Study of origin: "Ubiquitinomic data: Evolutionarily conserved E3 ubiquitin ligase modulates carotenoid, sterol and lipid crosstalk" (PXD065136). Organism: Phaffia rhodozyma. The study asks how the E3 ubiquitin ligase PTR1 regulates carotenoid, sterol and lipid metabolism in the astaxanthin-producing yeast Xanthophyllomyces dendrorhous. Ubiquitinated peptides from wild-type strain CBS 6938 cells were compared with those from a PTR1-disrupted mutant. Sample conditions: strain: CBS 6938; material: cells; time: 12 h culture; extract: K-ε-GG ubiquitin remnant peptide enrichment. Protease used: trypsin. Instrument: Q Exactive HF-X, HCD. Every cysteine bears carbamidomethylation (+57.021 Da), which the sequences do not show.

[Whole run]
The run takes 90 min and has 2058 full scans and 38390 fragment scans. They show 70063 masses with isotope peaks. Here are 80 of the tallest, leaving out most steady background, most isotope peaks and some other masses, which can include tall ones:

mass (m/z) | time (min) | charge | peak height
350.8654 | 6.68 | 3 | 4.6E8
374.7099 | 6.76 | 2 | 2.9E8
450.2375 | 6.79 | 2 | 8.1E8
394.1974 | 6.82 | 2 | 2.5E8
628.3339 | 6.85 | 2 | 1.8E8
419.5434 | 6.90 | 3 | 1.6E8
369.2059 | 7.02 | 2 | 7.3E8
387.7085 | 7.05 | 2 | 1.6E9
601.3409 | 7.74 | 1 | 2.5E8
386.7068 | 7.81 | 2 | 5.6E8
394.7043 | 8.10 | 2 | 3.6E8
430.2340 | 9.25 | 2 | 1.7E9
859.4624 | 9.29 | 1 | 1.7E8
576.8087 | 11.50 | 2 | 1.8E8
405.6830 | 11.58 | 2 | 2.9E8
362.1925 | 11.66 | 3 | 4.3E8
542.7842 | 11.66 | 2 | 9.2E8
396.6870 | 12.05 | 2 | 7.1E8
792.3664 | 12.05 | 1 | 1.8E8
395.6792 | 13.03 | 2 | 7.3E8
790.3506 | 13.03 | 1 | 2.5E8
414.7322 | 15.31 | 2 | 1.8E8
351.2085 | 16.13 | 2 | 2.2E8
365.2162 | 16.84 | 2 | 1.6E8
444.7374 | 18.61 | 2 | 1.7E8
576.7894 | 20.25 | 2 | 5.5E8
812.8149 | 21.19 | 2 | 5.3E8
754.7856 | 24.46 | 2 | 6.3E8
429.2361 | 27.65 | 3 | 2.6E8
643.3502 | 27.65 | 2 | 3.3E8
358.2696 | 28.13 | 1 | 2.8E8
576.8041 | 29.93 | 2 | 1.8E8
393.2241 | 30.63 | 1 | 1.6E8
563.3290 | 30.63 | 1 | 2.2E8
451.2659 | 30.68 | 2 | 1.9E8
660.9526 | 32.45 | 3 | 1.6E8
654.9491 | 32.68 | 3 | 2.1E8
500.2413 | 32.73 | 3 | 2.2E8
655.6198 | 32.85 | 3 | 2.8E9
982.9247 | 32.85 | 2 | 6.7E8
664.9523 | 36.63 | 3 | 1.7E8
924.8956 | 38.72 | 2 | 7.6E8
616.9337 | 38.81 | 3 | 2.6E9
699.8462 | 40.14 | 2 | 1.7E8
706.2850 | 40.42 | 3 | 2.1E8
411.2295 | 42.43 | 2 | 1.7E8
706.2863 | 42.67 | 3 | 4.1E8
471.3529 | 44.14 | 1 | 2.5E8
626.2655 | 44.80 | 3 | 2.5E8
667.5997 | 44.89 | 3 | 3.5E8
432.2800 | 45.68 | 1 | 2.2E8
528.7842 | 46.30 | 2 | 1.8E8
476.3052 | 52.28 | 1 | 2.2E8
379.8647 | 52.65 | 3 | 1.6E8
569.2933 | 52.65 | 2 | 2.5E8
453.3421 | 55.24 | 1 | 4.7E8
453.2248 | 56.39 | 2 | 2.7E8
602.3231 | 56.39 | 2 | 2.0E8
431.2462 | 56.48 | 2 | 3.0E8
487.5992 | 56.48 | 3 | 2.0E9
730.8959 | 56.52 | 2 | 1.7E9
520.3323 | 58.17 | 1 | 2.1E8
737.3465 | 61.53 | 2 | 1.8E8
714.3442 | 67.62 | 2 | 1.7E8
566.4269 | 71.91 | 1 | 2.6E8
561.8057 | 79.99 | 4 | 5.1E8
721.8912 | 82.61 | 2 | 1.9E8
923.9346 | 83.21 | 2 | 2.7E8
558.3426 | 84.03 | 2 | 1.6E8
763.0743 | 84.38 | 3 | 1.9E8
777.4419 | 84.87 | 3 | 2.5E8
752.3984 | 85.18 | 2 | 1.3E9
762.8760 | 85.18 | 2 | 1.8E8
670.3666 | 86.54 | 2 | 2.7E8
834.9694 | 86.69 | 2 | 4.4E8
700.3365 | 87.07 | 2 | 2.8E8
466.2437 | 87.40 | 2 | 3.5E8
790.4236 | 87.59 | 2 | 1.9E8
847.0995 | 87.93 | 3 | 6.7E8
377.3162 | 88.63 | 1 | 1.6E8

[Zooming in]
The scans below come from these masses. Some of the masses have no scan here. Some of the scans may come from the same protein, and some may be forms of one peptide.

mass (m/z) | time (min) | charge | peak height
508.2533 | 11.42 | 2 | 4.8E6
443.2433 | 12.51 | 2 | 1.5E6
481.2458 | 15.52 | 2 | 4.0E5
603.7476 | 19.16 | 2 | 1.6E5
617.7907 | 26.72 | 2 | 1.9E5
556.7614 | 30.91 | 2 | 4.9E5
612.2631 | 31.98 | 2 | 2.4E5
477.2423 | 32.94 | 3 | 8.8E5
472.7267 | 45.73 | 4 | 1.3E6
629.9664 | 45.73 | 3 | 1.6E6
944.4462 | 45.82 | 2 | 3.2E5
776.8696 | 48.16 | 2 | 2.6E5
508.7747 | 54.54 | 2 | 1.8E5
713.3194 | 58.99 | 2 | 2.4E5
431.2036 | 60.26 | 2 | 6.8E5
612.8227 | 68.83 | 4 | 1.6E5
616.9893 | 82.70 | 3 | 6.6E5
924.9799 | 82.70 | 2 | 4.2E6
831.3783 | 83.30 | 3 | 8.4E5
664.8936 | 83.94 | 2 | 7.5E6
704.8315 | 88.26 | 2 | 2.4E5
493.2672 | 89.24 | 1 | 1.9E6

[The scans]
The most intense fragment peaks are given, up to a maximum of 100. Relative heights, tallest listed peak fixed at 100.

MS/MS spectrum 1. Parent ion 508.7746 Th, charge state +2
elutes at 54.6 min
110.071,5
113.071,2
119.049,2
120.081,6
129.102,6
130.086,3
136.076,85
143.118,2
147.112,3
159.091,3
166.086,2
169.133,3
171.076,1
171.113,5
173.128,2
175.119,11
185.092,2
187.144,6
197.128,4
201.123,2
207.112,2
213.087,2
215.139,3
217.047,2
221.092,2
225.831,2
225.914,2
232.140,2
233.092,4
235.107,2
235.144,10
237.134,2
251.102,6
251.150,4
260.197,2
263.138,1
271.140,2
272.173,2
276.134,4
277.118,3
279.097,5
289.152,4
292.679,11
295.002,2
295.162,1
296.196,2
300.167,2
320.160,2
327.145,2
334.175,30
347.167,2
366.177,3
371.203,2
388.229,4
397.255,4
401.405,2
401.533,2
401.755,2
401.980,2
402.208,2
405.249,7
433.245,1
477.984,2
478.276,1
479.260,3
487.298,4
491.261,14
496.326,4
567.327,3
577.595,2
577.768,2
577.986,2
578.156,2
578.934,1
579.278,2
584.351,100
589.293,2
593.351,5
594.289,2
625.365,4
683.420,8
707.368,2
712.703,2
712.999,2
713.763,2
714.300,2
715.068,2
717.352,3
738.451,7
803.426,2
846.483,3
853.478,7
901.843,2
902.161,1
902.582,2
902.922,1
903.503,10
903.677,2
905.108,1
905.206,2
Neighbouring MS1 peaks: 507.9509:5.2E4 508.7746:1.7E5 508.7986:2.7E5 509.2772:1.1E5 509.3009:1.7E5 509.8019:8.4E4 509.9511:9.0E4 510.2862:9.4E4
Labelled peaks:
110.071 → imm(H)
129.102 → y1-H2O
130.086 → y1-NH3
136.076 → imm(Y)
147.112 → y1
251.102 → a2
260.197 → y2
279.097 → b2
366.177 → int(EVH)
397.255 → y3
479.260 → int(IEVH)
496.326 → y4
625.365 → y5
738.451 → y6
853.478 → y7
Best hit: YDIEVHLK
ID confidence: confident
Protein: 3-isopropylmalate dehydratase (A0A0F7SJE7, Phaffia rhodozyma)
Further peaks fit a co-eluting peptide: LGYVPVVNR (2+), giving b2 171.113, y1 175.119, b3 334.175, y3 388.229, b4 433.245, y4 487.298, y5 584.351, y6 683.420, y7 846.483, y8 903.503

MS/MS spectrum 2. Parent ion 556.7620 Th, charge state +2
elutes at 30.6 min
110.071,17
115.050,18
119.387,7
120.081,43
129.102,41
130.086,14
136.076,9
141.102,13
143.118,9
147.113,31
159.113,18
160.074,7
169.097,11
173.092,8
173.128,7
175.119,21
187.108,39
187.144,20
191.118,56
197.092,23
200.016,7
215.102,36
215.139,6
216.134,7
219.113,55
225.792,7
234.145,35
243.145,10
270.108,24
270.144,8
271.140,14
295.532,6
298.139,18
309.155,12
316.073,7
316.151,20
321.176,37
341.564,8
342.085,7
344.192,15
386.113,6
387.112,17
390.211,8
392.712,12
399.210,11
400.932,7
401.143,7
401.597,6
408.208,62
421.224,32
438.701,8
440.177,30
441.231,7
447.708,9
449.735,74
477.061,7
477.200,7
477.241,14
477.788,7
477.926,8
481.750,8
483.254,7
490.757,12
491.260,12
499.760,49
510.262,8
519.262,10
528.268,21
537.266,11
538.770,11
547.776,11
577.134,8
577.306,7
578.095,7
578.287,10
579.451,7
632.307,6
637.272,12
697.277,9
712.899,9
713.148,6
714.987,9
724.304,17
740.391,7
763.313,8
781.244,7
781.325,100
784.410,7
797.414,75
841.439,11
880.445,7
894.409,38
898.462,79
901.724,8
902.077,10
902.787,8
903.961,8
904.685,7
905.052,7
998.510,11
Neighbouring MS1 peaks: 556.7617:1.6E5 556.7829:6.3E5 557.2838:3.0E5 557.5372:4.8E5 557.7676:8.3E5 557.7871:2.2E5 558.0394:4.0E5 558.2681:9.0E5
Labelled peaks:
120.081 → imm(F)
175.119 → y1
191.118 → a2
219.113 → b2
438.701 → y8-H2O^2
447.708 → y8^2
477.241 → y4
637.272 → y5
724.304 → y6
763.313 → y7-H2O
781.325 → y7
894.409 → y8
Best hit: AFLGSCTNSR
ID confidence: confident
Protein: 3-isopropylmalate dehydratase (A0A0F7SJE7, Phaffia rhodozyma)

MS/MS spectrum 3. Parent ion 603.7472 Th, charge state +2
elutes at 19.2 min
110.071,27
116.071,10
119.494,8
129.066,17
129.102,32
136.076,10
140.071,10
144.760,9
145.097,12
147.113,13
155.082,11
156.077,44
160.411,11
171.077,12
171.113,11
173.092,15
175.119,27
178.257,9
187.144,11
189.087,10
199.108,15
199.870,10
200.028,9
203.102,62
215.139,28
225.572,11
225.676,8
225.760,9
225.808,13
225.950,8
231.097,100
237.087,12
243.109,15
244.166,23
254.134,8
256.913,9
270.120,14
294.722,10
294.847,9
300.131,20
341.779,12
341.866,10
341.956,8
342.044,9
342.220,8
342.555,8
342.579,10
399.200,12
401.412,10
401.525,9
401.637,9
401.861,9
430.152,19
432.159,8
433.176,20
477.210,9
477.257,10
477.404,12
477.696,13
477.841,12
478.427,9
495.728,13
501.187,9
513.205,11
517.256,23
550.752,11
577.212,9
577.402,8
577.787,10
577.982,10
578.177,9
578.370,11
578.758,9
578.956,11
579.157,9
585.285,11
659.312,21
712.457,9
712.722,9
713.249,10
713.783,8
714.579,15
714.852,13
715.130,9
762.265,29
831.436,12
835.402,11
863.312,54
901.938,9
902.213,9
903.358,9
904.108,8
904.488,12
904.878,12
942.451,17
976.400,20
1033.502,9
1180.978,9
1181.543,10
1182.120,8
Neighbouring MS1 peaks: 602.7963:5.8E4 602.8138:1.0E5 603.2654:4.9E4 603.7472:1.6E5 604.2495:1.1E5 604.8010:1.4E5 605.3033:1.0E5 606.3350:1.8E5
Labelled peaks:
110.071 → imm(H)
156.077 → y1
203.102 → a2
231.097 → b2
270.120 → y3
430.152 → y4
432.159 → y8^2
501.187 → y5
762.265 → y7
863.312 → y8
976.400 → y9
Best hit: TEITCTACGGH
ID confidence: confident
Protein: Peptide-methionine (R)-S-oxide reductase (A0A0F7SS14, Phaffia rhodozyma)

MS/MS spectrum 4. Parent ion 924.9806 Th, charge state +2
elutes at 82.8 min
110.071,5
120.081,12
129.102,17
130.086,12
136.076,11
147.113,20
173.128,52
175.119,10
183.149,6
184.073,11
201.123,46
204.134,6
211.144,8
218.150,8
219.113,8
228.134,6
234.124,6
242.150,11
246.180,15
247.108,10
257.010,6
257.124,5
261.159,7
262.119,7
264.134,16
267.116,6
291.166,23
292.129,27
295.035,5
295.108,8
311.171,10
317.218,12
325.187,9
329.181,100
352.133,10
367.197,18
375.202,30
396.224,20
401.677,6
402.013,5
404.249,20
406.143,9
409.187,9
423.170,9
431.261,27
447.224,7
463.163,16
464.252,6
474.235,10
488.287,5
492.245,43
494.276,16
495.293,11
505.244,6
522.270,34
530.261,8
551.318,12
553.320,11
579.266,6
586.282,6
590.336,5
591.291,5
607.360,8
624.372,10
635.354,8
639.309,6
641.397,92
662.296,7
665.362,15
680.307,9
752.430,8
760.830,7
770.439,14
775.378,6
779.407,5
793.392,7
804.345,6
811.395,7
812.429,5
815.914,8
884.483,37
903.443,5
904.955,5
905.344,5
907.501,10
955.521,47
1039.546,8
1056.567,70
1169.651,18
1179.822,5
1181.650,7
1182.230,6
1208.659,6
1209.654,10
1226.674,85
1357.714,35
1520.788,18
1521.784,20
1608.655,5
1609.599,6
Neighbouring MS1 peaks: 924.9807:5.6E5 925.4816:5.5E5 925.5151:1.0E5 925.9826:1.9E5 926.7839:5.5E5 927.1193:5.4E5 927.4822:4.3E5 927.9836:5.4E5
Labelled peaks:
129.102 → y1-H2O
130.086 → y1-NH3
136.076 → imm(Y)
147.113 → y1
173.128 → a2
183.149 → int(PI-CO)
201.123 → b2
211.144 → int(PI)
228.134 → int(IN)
242.150 → int(LQ)
246.180 → y2
264.134 → int(QY-CO)
267.116 → int(YM-CO)
292.129 → int(QY)
295.108 → int(YM)
311.171 → b3-H2O
317.218 → y3
325.187 → int(PIN)
329.181 → b3
352.133 → int(YMG)
396.224 → int(PINA)
423.170 → int(QYM)
431.261 → y4
464.252 → a4
474.235 → b4-H2O
492.245 → b4
495.293 → int(PINAV)
624.372 → y6-NH3
641.397 → y6
662.296 → b6-H2O
680.307 → b6
752.430 → y7-H2O
770.439 → y7
775.378 → b7-H2O
793.392 → b7
815.914 → y15-H2O^2
884.483 → y8
955.521 → y9
1039.546 → y10-NH3
1056.567 → y10
1169.651 → y11
1208.659 → y12-H2O
1209.654 → y12-NH3
1226.674 → y12
1357.714 → y13
1520.788 → y14
1521.784 → y14 M+1
Best hit: SLQYMGLTANEPINAVK
ID confidence: confident
Protein: 3-isopropylmalate dehydratase (A0A0F7SJE7, Phaffia rhodozyma)

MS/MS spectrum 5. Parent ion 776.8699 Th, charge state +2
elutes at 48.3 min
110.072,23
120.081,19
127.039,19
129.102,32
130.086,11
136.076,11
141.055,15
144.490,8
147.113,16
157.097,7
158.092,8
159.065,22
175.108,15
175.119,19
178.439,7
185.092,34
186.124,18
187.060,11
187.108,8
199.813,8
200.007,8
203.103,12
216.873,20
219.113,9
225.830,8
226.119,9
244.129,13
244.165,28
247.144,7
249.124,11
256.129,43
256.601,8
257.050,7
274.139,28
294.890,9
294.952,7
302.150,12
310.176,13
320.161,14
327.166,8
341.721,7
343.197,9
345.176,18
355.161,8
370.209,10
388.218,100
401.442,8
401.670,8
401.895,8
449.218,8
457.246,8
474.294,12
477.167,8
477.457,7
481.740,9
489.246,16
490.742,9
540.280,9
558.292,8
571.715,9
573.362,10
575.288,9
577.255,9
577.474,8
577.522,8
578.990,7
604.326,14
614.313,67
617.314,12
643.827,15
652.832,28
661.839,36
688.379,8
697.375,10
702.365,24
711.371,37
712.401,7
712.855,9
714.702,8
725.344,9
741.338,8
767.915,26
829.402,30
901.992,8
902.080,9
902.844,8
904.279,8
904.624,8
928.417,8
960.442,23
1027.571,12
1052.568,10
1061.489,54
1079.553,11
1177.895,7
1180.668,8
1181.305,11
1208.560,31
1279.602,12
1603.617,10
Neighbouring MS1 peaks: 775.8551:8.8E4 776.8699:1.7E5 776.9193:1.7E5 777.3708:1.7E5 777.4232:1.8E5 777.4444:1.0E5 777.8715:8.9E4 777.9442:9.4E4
Labelled peaks:
120.081 → imm(F)
129.102 → y1-H2O
130.086 → y1-NH3
147.113 → y1
175.108 → a2
185.092 → b2-H2O
203.103 → b2
226.119 → int(TAA-H2O)
244.129 → int(TAA)
256.129 → b3-H2O
274.139 → b3
302.150 → int(AFT-H2O)
320.161 → int(AFT)
327.166 → b4-H2O
345.176 → b4
355.161 → int(QPE)
370.209 → y4-H2O
388.218 → y4
575.288 → b6-H2O
614.313 → y6
725.344 → y7-NH3
829.402 → y8
960.442 → y9
1061.489 → y10
1208.560 → y11
1279.602 → y12
Best hit: TTAAFTMSQPEPGSK
ID confidence: confident
Protein: Peptide-methionine (R)-S-oxide reductase (A0A0F7SS14, Phaffia rhodozyma)

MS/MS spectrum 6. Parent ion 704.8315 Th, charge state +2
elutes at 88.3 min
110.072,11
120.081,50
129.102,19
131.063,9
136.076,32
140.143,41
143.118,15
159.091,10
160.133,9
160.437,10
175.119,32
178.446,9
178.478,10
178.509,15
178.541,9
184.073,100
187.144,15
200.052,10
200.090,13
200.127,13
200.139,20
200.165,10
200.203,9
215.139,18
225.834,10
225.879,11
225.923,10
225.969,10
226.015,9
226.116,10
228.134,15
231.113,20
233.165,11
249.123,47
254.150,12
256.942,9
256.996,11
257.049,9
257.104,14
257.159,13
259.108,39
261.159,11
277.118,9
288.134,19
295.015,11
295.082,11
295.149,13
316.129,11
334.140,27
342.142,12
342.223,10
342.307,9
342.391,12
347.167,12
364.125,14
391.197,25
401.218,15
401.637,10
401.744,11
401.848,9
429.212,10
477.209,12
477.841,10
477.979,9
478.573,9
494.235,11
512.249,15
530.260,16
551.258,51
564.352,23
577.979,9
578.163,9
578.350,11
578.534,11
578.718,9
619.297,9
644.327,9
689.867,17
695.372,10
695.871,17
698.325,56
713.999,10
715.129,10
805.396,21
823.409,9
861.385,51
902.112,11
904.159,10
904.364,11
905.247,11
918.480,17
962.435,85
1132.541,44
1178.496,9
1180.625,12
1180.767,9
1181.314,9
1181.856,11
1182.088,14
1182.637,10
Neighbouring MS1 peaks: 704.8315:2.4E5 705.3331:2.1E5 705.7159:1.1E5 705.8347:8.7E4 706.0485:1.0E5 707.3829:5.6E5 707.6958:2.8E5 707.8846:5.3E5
Labelled peaks:
120.081 → imm(F)
136.076 → imm(Y)
175.119 → y1
249.123 → a2
259.108 → b2-H2O
277.118 → b2
316.129 → b3-H2O
334.140 → b3
347.167 → y3
429.212 → b4-H2O
477.209 → y4-NH3
494.235 → y4
530.260 → b5-H2O
551.258 → y5
698.325 → y6
861.385 → y7
962.435 → y8
1132.541 → y10
Best hit: EFGLTYFGFGDR
ID confidence: confident
Protein: 3-isopropylmalate dehydratase (A0A0F7SJE7, Phaffia rhodozyma)

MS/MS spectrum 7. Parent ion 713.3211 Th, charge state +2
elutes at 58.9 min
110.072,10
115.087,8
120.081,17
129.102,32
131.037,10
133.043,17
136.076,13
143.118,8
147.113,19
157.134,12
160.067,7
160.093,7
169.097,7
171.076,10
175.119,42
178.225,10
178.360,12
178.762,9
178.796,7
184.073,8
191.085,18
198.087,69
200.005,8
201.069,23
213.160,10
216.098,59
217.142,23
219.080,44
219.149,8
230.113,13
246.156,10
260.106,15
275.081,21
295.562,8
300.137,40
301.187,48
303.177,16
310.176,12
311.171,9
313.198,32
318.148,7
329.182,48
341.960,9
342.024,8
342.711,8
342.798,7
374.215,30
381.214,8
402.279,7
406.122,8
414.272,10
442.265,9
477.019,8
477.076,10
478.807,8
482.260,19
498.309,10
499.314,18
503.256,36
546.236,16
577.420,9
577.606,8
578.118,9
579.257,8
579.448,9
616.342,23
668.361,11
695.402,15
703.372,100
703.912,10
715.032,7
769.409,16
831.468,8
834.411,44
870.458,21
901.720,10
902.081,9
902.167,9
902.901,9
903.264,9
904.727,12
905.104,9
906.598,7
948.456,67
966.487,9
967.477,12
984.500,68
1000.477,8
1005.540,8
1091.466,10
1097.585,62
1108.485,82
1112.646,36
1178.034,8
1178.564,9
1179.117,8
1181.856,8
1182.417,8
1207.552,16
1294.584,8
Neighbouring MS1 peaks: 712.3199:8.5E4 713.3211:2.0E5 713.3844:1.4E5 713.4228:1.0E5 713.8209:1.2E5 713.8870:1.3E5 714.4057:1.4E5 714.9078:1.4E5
Labelled peaks:
133.043 → imm(C(cam))
175.119 → y1
191.085 → a2
201.069 → b2-H2O
219.080 → b2
246.156 → y2
300.137 → b3-H2O
303.177 → y3
318.148 → b3
374.215 → y4
406.122 → int(CNM)
503.256 → y5
546.236 → y10-NH3^2
616.342 → y6
703.372 → y7
834.411 → y8
948.456 → y9
1091.466 → y10-NH3
1108.485 → y10
1207.552 → y11
1294.584 → y12
Best hit: MSVCNMSIEAGAR
ID confidence: confident
Protein: 3-isopropylmalate dehydratase (A0A0F7SJE7, Phaffia rhodozyma)
Further peaks fit a co-eluting peptide: GSAIINTTSVTAYK (2+), giving y1 147.113, b3 216.098, y2 310.176, b4 329.182, y3 381.214, b5 442.265, y4 482.260, y6 668.361, y7 769.409, y8 870.458, y9 984.500, y10 1097.585

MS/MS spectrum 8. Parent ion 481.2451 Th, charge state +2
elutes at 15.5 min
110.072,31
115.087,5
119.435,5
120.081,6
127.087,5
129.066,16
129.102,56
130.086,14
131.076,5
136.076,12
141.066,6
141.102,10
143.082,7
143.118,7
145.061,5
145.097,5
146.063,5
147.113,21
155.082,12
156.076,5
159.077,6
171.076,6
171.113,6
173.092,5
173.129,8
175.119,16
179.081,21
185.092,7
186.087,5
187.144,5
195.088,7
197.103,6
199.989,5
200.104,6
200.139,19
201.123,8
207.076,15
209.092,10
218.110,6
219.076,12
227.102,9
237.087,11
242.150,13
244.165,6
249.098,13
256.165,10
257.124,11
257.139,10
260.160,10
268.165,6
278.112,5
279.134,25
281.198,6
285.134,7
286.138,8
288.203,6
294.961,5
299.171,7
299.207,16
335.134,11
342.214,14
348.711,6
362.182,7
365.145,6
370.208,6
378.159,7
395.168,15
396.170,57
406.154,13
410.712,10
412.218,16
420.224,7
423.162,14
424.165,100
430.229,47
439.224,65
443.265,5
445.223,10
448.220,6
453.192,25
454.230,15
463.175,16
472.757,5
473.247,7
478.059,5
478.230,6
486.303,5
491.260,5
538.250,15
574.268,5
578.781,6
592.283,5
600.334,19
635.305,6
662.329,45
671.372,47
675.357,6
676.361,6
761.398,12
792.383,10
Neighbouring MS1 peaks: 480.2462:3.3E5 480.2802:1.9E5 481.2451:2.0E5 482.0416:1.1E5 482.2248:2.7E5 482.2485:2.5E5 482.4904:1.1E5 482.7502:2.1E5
Labelled peaks: no ion series assigned
Best hit: no confident match

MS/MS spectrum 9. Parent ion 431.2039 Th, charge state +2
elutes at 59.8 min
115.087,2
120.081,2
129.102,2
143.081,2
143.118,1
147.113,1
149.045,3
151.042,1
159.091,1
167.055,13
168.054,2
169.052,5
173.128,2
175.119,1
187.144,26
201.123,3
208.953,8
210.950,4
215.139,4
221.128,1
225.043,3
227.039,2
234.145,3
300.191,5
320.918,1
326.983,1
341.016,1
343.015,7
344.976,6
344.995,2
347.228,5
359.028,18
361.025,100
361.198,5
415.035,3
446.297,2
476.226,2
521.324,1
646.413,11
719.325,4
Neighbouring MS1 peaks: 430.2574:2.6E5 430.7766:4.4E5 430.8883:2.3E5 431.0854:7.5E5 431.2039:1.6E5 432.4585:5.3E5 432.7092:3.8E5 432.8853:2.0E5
Labelled peaks:
115.087 → a2
143.081 → b2
159.091 → imm(W)
175.119 → y1
361.198 → y2
476.226 → y3
719.325 → y5
Best hit: AAGWDWR
ID confidence: probable
Protein: 3-isopropylmalate dehydratase (A0A0F7SJE7, Phaffia rhodozyma)

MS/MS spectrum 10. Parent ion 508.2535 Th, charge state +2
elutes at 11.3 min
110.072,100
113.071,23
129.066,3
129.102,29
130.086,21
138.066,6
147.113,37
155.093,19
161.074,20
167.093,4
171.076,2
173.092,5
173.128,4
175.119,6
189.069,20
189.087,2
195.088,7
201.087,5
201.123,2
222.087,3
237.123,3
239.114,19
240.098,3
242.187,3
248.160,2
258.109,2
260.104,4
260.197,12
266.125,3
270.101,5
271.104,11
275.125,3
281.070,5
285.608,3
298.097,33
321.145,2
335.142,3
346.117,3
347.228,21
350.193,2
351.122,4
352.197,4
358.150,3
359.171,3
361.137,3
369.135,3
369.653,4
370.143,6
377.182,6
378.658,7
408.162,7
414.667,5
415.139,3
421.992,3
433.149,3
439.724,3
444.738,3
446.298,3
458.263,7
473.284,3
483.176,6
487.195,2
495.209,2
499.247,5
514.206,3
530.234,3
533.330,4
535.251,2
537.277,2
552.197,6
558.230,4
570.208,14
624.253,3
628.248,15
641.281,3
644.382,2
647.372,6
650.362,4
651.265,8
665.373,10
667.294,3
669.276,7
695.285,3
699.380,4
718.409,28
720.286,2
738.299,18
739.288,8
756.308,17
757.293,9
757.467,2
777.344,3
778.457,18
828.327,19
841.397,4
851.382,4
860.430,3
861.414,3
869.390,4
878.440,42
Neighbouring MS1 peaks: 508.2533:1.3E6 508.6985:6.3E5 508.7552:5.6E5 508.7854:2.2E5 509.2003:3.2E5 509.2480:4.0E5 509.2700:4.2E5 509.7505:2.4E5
Labelled peaks:
110.072 → imm(H)
129.102 → y1-H2O
130.086 → y1-NH3
147.113 → y1
173.128 → int(SL-CO)
201.123 → int(SL)
242.187 → y2-H2O
260.197 → y2
270.101 → a2
285.608 → b5^2
298.097 → b2
335.142 → b6^2
346.117 → int(CAN)
347.228 → y3
351.122 → b3-H2O
369.135 → b3
369.653 → b7-H2O^2
370.143 → b7-NH3^2
378.658 → b7^2
433.149 → int(CANS)
439.724 → y8^2
446.298 → y4
483.176 → b4
499.247 → prec-H2O^2
533.330 → y5
552.197 → b5-H2O
570.208 → b5
641.281 → a6
647.372 → y6
651.265 → b6-H2O
669.276 → b6
718.409 → y7
738.299 → b7-H2O
739.288 → b7-NH3
756.308 → b7
841.397 → a8
851.382 → b8-H2O
860.430 → y8-H2O
861.414 → y8-NH3
869.390 → b8
878.440 → y8
Best hit: HCANSVSLK
ID confidence: confident
Protein: Peptide-methionine (R)-S-oxide reductase (A0A0F7SS14, Phaffia rhodozyma)

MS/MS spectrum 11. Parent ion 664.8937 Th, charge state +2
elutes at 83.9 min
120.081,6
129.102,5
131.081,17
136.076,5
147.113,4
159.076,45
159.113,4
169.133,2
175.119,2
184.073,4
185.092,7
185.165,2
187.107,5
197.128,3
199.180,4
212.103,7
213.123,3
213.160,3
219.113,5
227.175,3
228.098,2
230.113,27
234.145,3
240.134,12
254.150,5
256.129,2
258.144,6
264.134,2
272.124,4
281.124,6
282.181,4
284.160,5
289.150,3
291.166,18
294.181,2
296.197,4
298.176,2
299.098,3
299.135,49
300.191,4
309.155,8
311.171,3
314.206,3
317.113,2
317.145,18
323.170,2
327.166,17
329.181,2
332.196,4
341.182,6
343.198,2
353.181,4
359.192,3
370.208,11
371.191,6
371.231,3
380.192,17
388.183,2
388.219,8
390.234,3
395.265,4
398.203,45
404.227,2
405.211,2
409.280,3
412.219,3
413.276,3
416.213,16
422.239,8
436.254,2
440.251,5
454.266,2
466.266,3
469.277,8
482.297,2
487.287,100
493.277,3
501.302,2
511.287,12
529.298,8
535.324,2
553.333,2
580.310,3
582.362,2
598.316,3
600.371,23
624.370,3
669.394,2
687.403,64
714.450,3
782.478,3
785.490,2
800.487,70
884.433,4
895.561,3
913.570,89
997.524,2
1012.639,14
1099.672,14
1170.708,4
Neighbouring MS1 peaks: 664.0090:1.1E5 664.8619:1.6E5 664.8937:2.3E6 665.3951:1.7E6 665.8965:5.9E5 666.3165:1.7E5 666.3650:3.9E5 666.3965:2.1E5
Labelled peaks:
129.102 → y1-H2O
131.081 → a2
147.113 → y1
159.076 → b2
159.113 → int(SV-CO)
169.133 → int(PV-CO)
185.165 → int(VI-CO)
187.107 → int(SV)
197.128 → int(PV)
199.180 → int(IL-CO)
212.103 → b3-H2O
213.160 → int(VI)
227.175 → int(IL)
230.113 → b3
234.145 → y2
240.134 → int(ASV-H2O)
254.150 → int(PVG)
258.144 → int(ASV)
282.181 → int(SVI-H2O)
289.150 → a4
291.166 → y3
296.197 → int(ILS-H2O)
298.176 → int(SLP)
299.135 → b4-H2O
300.191 → int(SVI)
314.206 → int(ILS)
317.145 → b4
329.181 → int(AASV)
341.182 → int(PVGS)
371.231 → int(ASVI)
388.219 → a5
390.234 → y4
398.203 → b5-H2O
413.276 → int(SVIL)
416.213 → b5
469.277 → y5-H2O
487.287 → y5
501.302 → a6
511.287 → b6-H2O
529.298 → b6
582.362 → y6-H2O
600.371 → y6
624.370 → b7-H2O
669.394 → y7-H2O
687.403 → y7
782.478 → y8-H2O
800.487 → y8
895.561 → y9-H2O
913.570 → y9
1012.639 → y10
1099.672 → y11
1170.708 → y12
Best hit: SAASVILSLPVGSK
ID confidence: confident
Protein: 3-isopropylmalate dehydratase (A0A0F7SJE7, Phaffia rhodozyma)

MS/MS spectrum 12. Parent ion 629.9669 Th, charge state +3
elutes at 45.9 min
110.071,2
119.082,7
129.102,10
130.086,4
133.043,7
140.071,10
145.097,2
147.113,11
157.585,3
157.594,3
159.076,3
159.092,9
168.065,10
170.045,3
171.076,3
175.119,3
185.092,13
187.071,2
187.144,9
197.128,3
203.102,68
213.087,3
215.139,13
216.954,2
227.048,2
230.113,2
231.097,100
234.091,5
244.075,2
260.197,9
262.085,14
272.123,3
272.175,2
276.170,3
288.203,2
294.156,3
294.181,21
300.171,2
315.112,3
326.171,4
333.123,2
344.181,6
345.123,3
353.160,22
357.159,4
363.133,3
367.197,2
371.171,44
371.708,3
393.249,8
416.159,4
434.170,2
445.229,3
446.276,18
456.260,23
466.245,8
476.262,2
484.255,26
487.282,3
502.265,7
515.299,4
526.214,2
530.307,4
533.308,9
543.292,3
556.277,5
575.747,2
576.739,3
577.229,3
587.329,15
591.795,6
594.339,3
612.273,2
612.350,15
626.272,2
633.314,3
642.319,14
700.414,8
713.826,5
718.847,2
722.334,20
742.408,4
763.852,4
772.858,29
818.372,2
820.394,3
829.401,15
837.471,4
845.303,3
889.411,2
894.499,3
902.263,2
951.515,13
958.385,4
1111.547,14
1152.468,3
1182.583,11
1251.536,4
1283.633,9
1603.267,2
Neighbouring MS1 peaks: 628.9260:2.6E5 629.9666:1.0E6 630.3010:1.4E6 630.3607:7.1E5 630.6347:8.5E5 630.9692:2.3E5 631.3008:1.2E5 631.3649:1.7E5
Against scan 3, the neutral mass is about 681.40 Da heavier. The peaks in common include scan 3's b2. Moved by the same mass, divided by the ion's charge: that scan's y1 to 837.471 (y7 here), y3 to 951.515 (y9 here), y4 to 1111.547 (y10 here), y5 to 1182.583 (y11 here), y8^2 to 772.858 (y14^2 here).
Labelled peaks:
110.071 → imm(H)
129.102 → y1-H2O
130.086 → y1-NH3
133.043 → imm(C(cam))
147.113 → y1
187.144 → int(IT-CO)
197.128 → y3^2
203.102 → a2
213.087 → b2-H2O
215.139 → int(IT)
231.097 → b2
234.091 → int(TC-CO)
244.075 → int(TC-H2O)
262.085 → int(TC)
276.170 → y2-H2O
294.156 → int(GHV)
294.181 → y2
315.112 → int(CTA-H2O)
326.171 → b3-H2O
333.123 → int(CTA)
344.181 → b3
345.123 → int(TCT-H2O)
363.133 → int(TCT)
393.249 → y3
434.170 → int(TCTA)
445.229 → b4
476.262 → y9^2
530.307 → y4
556.277 → y10^2
587.329 → y5
591.795 → y11^2
633.314 → y12-H2O^2
642.319 → y12^2
700.414 → y6
713.826 → y13-NH3^2
722.334 → y13^2
763.852 → y14-H2O^2
772.858 → y14^2
820.394 → y15-H2O^2
829.401 → y15^2
837.471 → y7
894.499 → y8
951.515 → y9
1111.547 → y10
1182.583 → y11
1283.633 → y12
Best hit: TEITCTACGGHIGHVFK
ID confidence: confident
Protein: Peptide-methionine (R)-S-oxide reductase (A0A0F7SS14, Phaffia rhodozyma)

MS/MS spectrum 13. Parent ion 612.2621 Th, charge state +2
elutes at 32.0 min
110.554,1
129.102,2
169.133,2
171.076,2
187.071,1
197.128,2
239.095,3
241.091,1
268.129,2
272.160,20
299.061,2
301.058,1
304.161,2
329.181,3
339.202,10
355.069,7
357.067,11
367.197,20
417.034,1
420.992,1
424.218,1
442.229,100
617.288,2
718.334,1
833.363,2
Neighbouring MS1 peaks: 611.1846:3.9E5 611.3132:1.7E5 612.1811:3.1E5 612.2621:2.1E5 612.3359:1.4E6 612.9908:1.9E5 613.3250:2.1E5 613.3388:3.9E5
Labelled peaks:
187.071 → b2
304.161 → y2
617.288 → y5
718.334 → y6
833.363 → y7
Best hit: GEGFDTPTDER
ID confidence: probable
Protein: Peptide-methionine (R)-S-oxide reductase (A0A0F7SS14, Phaffia rhodozyma)

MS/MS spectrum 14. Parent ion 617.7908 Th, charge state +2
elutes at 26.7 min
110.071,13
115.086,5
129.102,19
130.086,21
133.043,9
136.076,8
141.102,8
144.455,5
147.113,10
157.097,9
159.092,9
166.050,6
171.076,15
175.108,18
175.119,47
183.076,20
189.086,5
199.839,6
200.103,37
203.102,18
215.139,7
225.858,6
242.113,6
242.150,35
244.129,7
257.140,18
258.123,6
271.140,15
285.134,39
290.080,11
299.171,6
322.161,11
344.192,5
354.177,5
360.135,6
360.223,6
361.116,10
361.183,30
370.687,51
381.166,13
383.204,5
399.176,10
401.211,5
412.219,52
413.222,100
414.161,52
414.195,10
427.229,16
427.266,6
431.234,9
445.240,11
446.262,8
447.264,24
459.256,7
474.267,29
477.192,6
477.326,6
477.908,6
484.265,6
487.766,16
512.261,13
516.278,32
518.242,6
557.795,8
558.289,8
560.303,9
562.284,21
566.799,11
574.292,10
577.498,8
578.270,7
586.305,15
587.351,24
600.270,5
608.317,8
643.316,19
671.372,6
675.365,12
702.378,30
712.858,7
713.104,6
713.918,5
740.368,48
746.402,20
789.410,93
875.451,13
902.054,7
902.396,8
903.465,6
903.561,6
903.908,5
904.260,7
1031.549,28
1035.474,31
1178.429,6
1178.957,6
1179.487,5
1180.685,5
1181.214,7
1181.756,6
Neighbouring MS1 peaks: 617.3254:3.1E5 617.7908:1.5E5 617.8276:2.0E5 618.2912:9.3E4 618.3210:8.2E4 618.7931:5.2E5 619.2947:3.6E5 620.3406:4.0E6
Labelled peaks:
129.102 → y1-H2O
130.086 → y1-NH3
133.043 → imm(C(cam))
147.113 → y1
183.076 → b2-NH3
200.103 → b2
360.135 → b3
360.223 → y3
518.242 → y9^2
562.284 → y5
675.365 → y6
746.402 → y7
875.451 → y8
1035.474 → y9
Best hit: AQCEALSDNVK
ID confidence: probable
Protein: 3-isopropylmalate dehydratase (A0A0F7SJE7, Phaffia rhodozyma)

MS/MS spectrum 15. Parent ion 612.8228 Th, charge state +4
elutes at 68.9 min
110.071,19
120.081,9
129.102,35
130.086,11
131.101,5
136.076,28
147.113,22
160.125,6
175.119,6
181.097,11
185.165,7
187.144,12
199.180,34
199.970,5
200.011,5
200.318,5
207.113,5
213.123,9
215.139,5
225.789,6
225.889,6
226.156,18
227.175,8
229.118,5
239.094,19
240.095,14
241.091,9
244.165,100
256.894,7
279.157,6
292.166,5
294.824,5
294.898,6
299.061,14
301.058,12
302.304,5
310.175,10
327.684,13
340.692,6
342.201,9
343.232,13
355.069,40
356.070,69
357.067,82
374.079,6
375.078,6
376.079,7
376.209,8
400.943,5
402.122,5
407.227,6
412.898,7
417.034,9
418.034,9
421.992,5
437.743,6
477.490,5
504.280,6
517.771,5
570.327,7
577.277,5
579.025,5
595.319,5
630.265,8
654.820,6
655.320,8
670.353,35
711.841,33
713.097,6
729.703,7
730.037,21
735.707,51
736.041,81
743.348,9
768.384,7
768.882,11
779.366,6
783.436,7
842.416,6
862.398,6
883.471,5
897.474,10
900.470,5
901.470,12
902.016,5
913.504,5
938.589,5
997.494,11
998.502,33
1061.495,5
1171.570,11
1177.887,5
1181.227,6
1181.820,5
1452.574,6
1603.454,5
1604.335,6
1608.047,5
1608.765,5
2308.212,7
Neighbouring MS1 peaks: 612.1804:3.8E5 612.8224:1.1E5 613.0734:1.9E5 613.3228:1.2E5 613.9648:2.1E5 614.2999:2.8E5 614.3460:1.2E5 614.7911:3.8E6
Labelled peaks:
110.071 → imm(H)
129.102 → y1-H2O
130.086 → y1-NH3
147.113 → y1
226.156 → y2-H2O
244.165 → y2
630.265 → b5
654.820 → b11^2
655.320 → b11^2 M+1
670.353 → int(PTSIRD)
711.841 → b12^2
735.707 → b19^3
736.041 → b19^3 M+1
743.348 → b6
768.384 → b13^2
768.882 → b13^2 M+1
842.416 → b7
913.504 → y8
1171.570 → b10
Best hit: RPDCTLVTLDHNIPTSIRDPK
ID confidence: probable
Protein: 3-isopropylmalate dehydratase (A0A0F7SJE7, Phaffia rhodozyma)

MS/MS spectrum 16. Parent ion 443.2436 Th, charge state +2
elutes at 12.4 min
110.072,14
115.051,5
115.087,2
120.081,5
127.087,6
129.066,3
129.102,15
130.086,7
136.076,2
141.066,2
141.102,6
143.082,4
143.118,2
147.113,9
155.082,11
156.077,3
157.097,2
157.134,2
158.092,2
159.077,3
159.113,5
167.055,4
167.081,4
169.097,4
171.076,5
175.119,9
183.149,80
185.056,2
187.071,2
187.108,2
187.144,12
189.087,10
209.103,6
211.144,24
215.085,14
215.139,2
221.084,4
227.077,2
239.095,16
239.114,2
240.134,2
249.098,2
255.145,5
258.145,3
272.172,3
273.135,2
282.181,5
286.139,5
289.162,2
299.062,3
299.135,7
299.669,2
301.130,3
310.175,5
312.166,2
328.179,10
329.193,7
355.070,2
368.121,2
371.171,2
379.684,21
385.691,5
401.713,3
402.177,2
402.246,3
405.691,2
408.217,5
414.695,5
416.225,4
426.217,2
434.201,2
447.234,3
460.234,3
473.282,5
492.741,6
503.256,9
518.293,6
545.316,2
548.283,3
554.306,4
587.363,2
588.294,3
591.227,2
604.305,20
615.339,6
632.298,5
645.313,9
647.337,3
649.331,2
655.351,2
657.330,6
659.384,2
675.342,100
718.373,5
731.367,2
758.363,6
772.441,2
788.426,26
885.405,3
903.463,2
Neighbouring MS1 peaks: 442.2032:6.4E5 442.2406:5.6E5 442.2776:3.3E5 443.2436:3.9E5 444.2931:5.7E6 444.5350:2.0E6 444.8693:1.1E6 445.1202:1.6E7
Labelled peaks:
127.087 → int(GP-CO)
155.082 → int(GP)
158.092 → y1-NH3
171.076 → int(TS-H2O)
175.119 → y1
183.149 → a2
189.087 → int(TS)
211.144 → b2
255.145 → y2-NH3
272.172 → y2
282.181 → b3
312.166 → y3-NH3
329.193 → y3
416.225 → y4
503.256 → y5
604.305 → y6
657.330 → y7-H2O
675.342 → y7
788.426 → y8
Best hit: PIATSSGPR
ID confidence: confident
Protein: 3-isopropylmalate dehydratase (A0A0F7SJE7, Phaffia rhodozyma)

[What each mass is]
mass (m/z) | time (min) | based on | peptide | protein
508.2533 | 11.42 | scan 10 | HCANSVSLK | Peptide-methionine (R)-S-oxide reductase (A0A0F7SS14)
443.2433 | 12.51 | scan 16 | PIATSSGPR | 3-isopropylmalate dehydratase (A0A0F7SJE7)
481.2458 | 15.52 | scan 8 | unknown | -
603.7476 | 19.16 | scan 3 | TEITCTACGGH | Peptide-methionine (R)-S-oxide reductase (A0A0F7SS14)
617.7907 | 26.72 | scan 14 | AQCEALSDNVK | 3-isopropylmalate dehydratase (A0A0F7SJE7)
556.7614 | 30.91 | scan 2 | AFLGSCTNSR | 3-isopropylmalate dehydratase (A0A0F7SJE7)
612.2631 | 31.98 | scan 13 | GEGFDTPTDER | Peptide-methionine (R)-S-oxide reductase (A0A0F7SS14)
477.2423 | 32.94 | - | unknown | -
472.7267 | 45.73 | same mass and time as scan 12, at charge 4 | TEITCTACGGHIGHVFK | Peptide-methionine (R)-S-oxide reductase (A0A0F7SS14)
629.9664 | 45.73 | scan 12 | TEITCTACGGHIGHVFK | Peptide-methionine (R)-S-oxide reductase (A0A0F7SS14)
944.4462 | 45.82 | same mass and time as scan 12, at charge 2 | TEITCTACGGHIGHVFK | Peptide-methionine (R)-S-oxide reductase (A0A0F7SS14)
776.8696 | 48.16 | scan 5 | TTAAFTMSQPEPGSK | Peptide-methionine (R)-S-oxide reductase (A0A0F7SS14)
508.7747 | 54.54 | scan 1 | YDIEVHLK | 3-isopropylmalate dehydratase (A0A0F7SJE7)
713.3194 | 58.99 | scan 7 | MSVCNMSIEAGAR | 3-isopropylmalate dehydratase (A0A0F7SJE7)
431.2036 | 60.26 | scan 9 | AAGWDWR | 3-isopropylmalate dehydratase (A0A0F7SJE7)
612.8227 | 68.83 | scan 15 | RPDCTLVTLDHNIPTSIRDPK | 3-isopropylmalate dehydratase (A0A0F7SJE7)
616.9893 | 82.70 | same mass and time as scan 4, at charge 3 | SLQYMGLTANEPINAVK | 3-isopropylmalate dehydratase (A0A0F7SJE7)
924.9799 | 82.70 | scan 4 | SLQYMGLTANEPINAVK | 3-isopropylmalate dehydratase (A0A0F7SJE7)
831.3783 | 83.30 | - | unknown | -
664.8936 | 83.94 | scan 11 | SAASVILSLPVGSK | 3-isopropylmalate dehydratase (A0A0F7SJE7)
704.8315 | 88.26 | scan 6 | EFGLTYFGFGDR | 3-isopropylmalate dehydratase (A0A0F7SJE7)
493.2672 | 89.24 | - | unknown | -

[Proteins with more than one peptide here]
- Scans 1, 2, 4, 6, 7, 9, 11, 14, 15 and 16: 10 peptides of 3-isopropylmalate dehydratase (A0A0F7SJE7, Phaffia rhodozyma). These scans cover residues 2-10, 59-79, 93-115, 229-241, 286-293, 335-351, 355-364, 370-383 and 414-420 of its 768 residues.
- Scans 3, 5, 10, 12 and 13: 5 peptides of Peptide-methionine (R)-S-oxide reductase (A0A0F7SS14, Phaffia rhodozyma). These scans cover residues 43-57 and 145-181 of its 186 residues.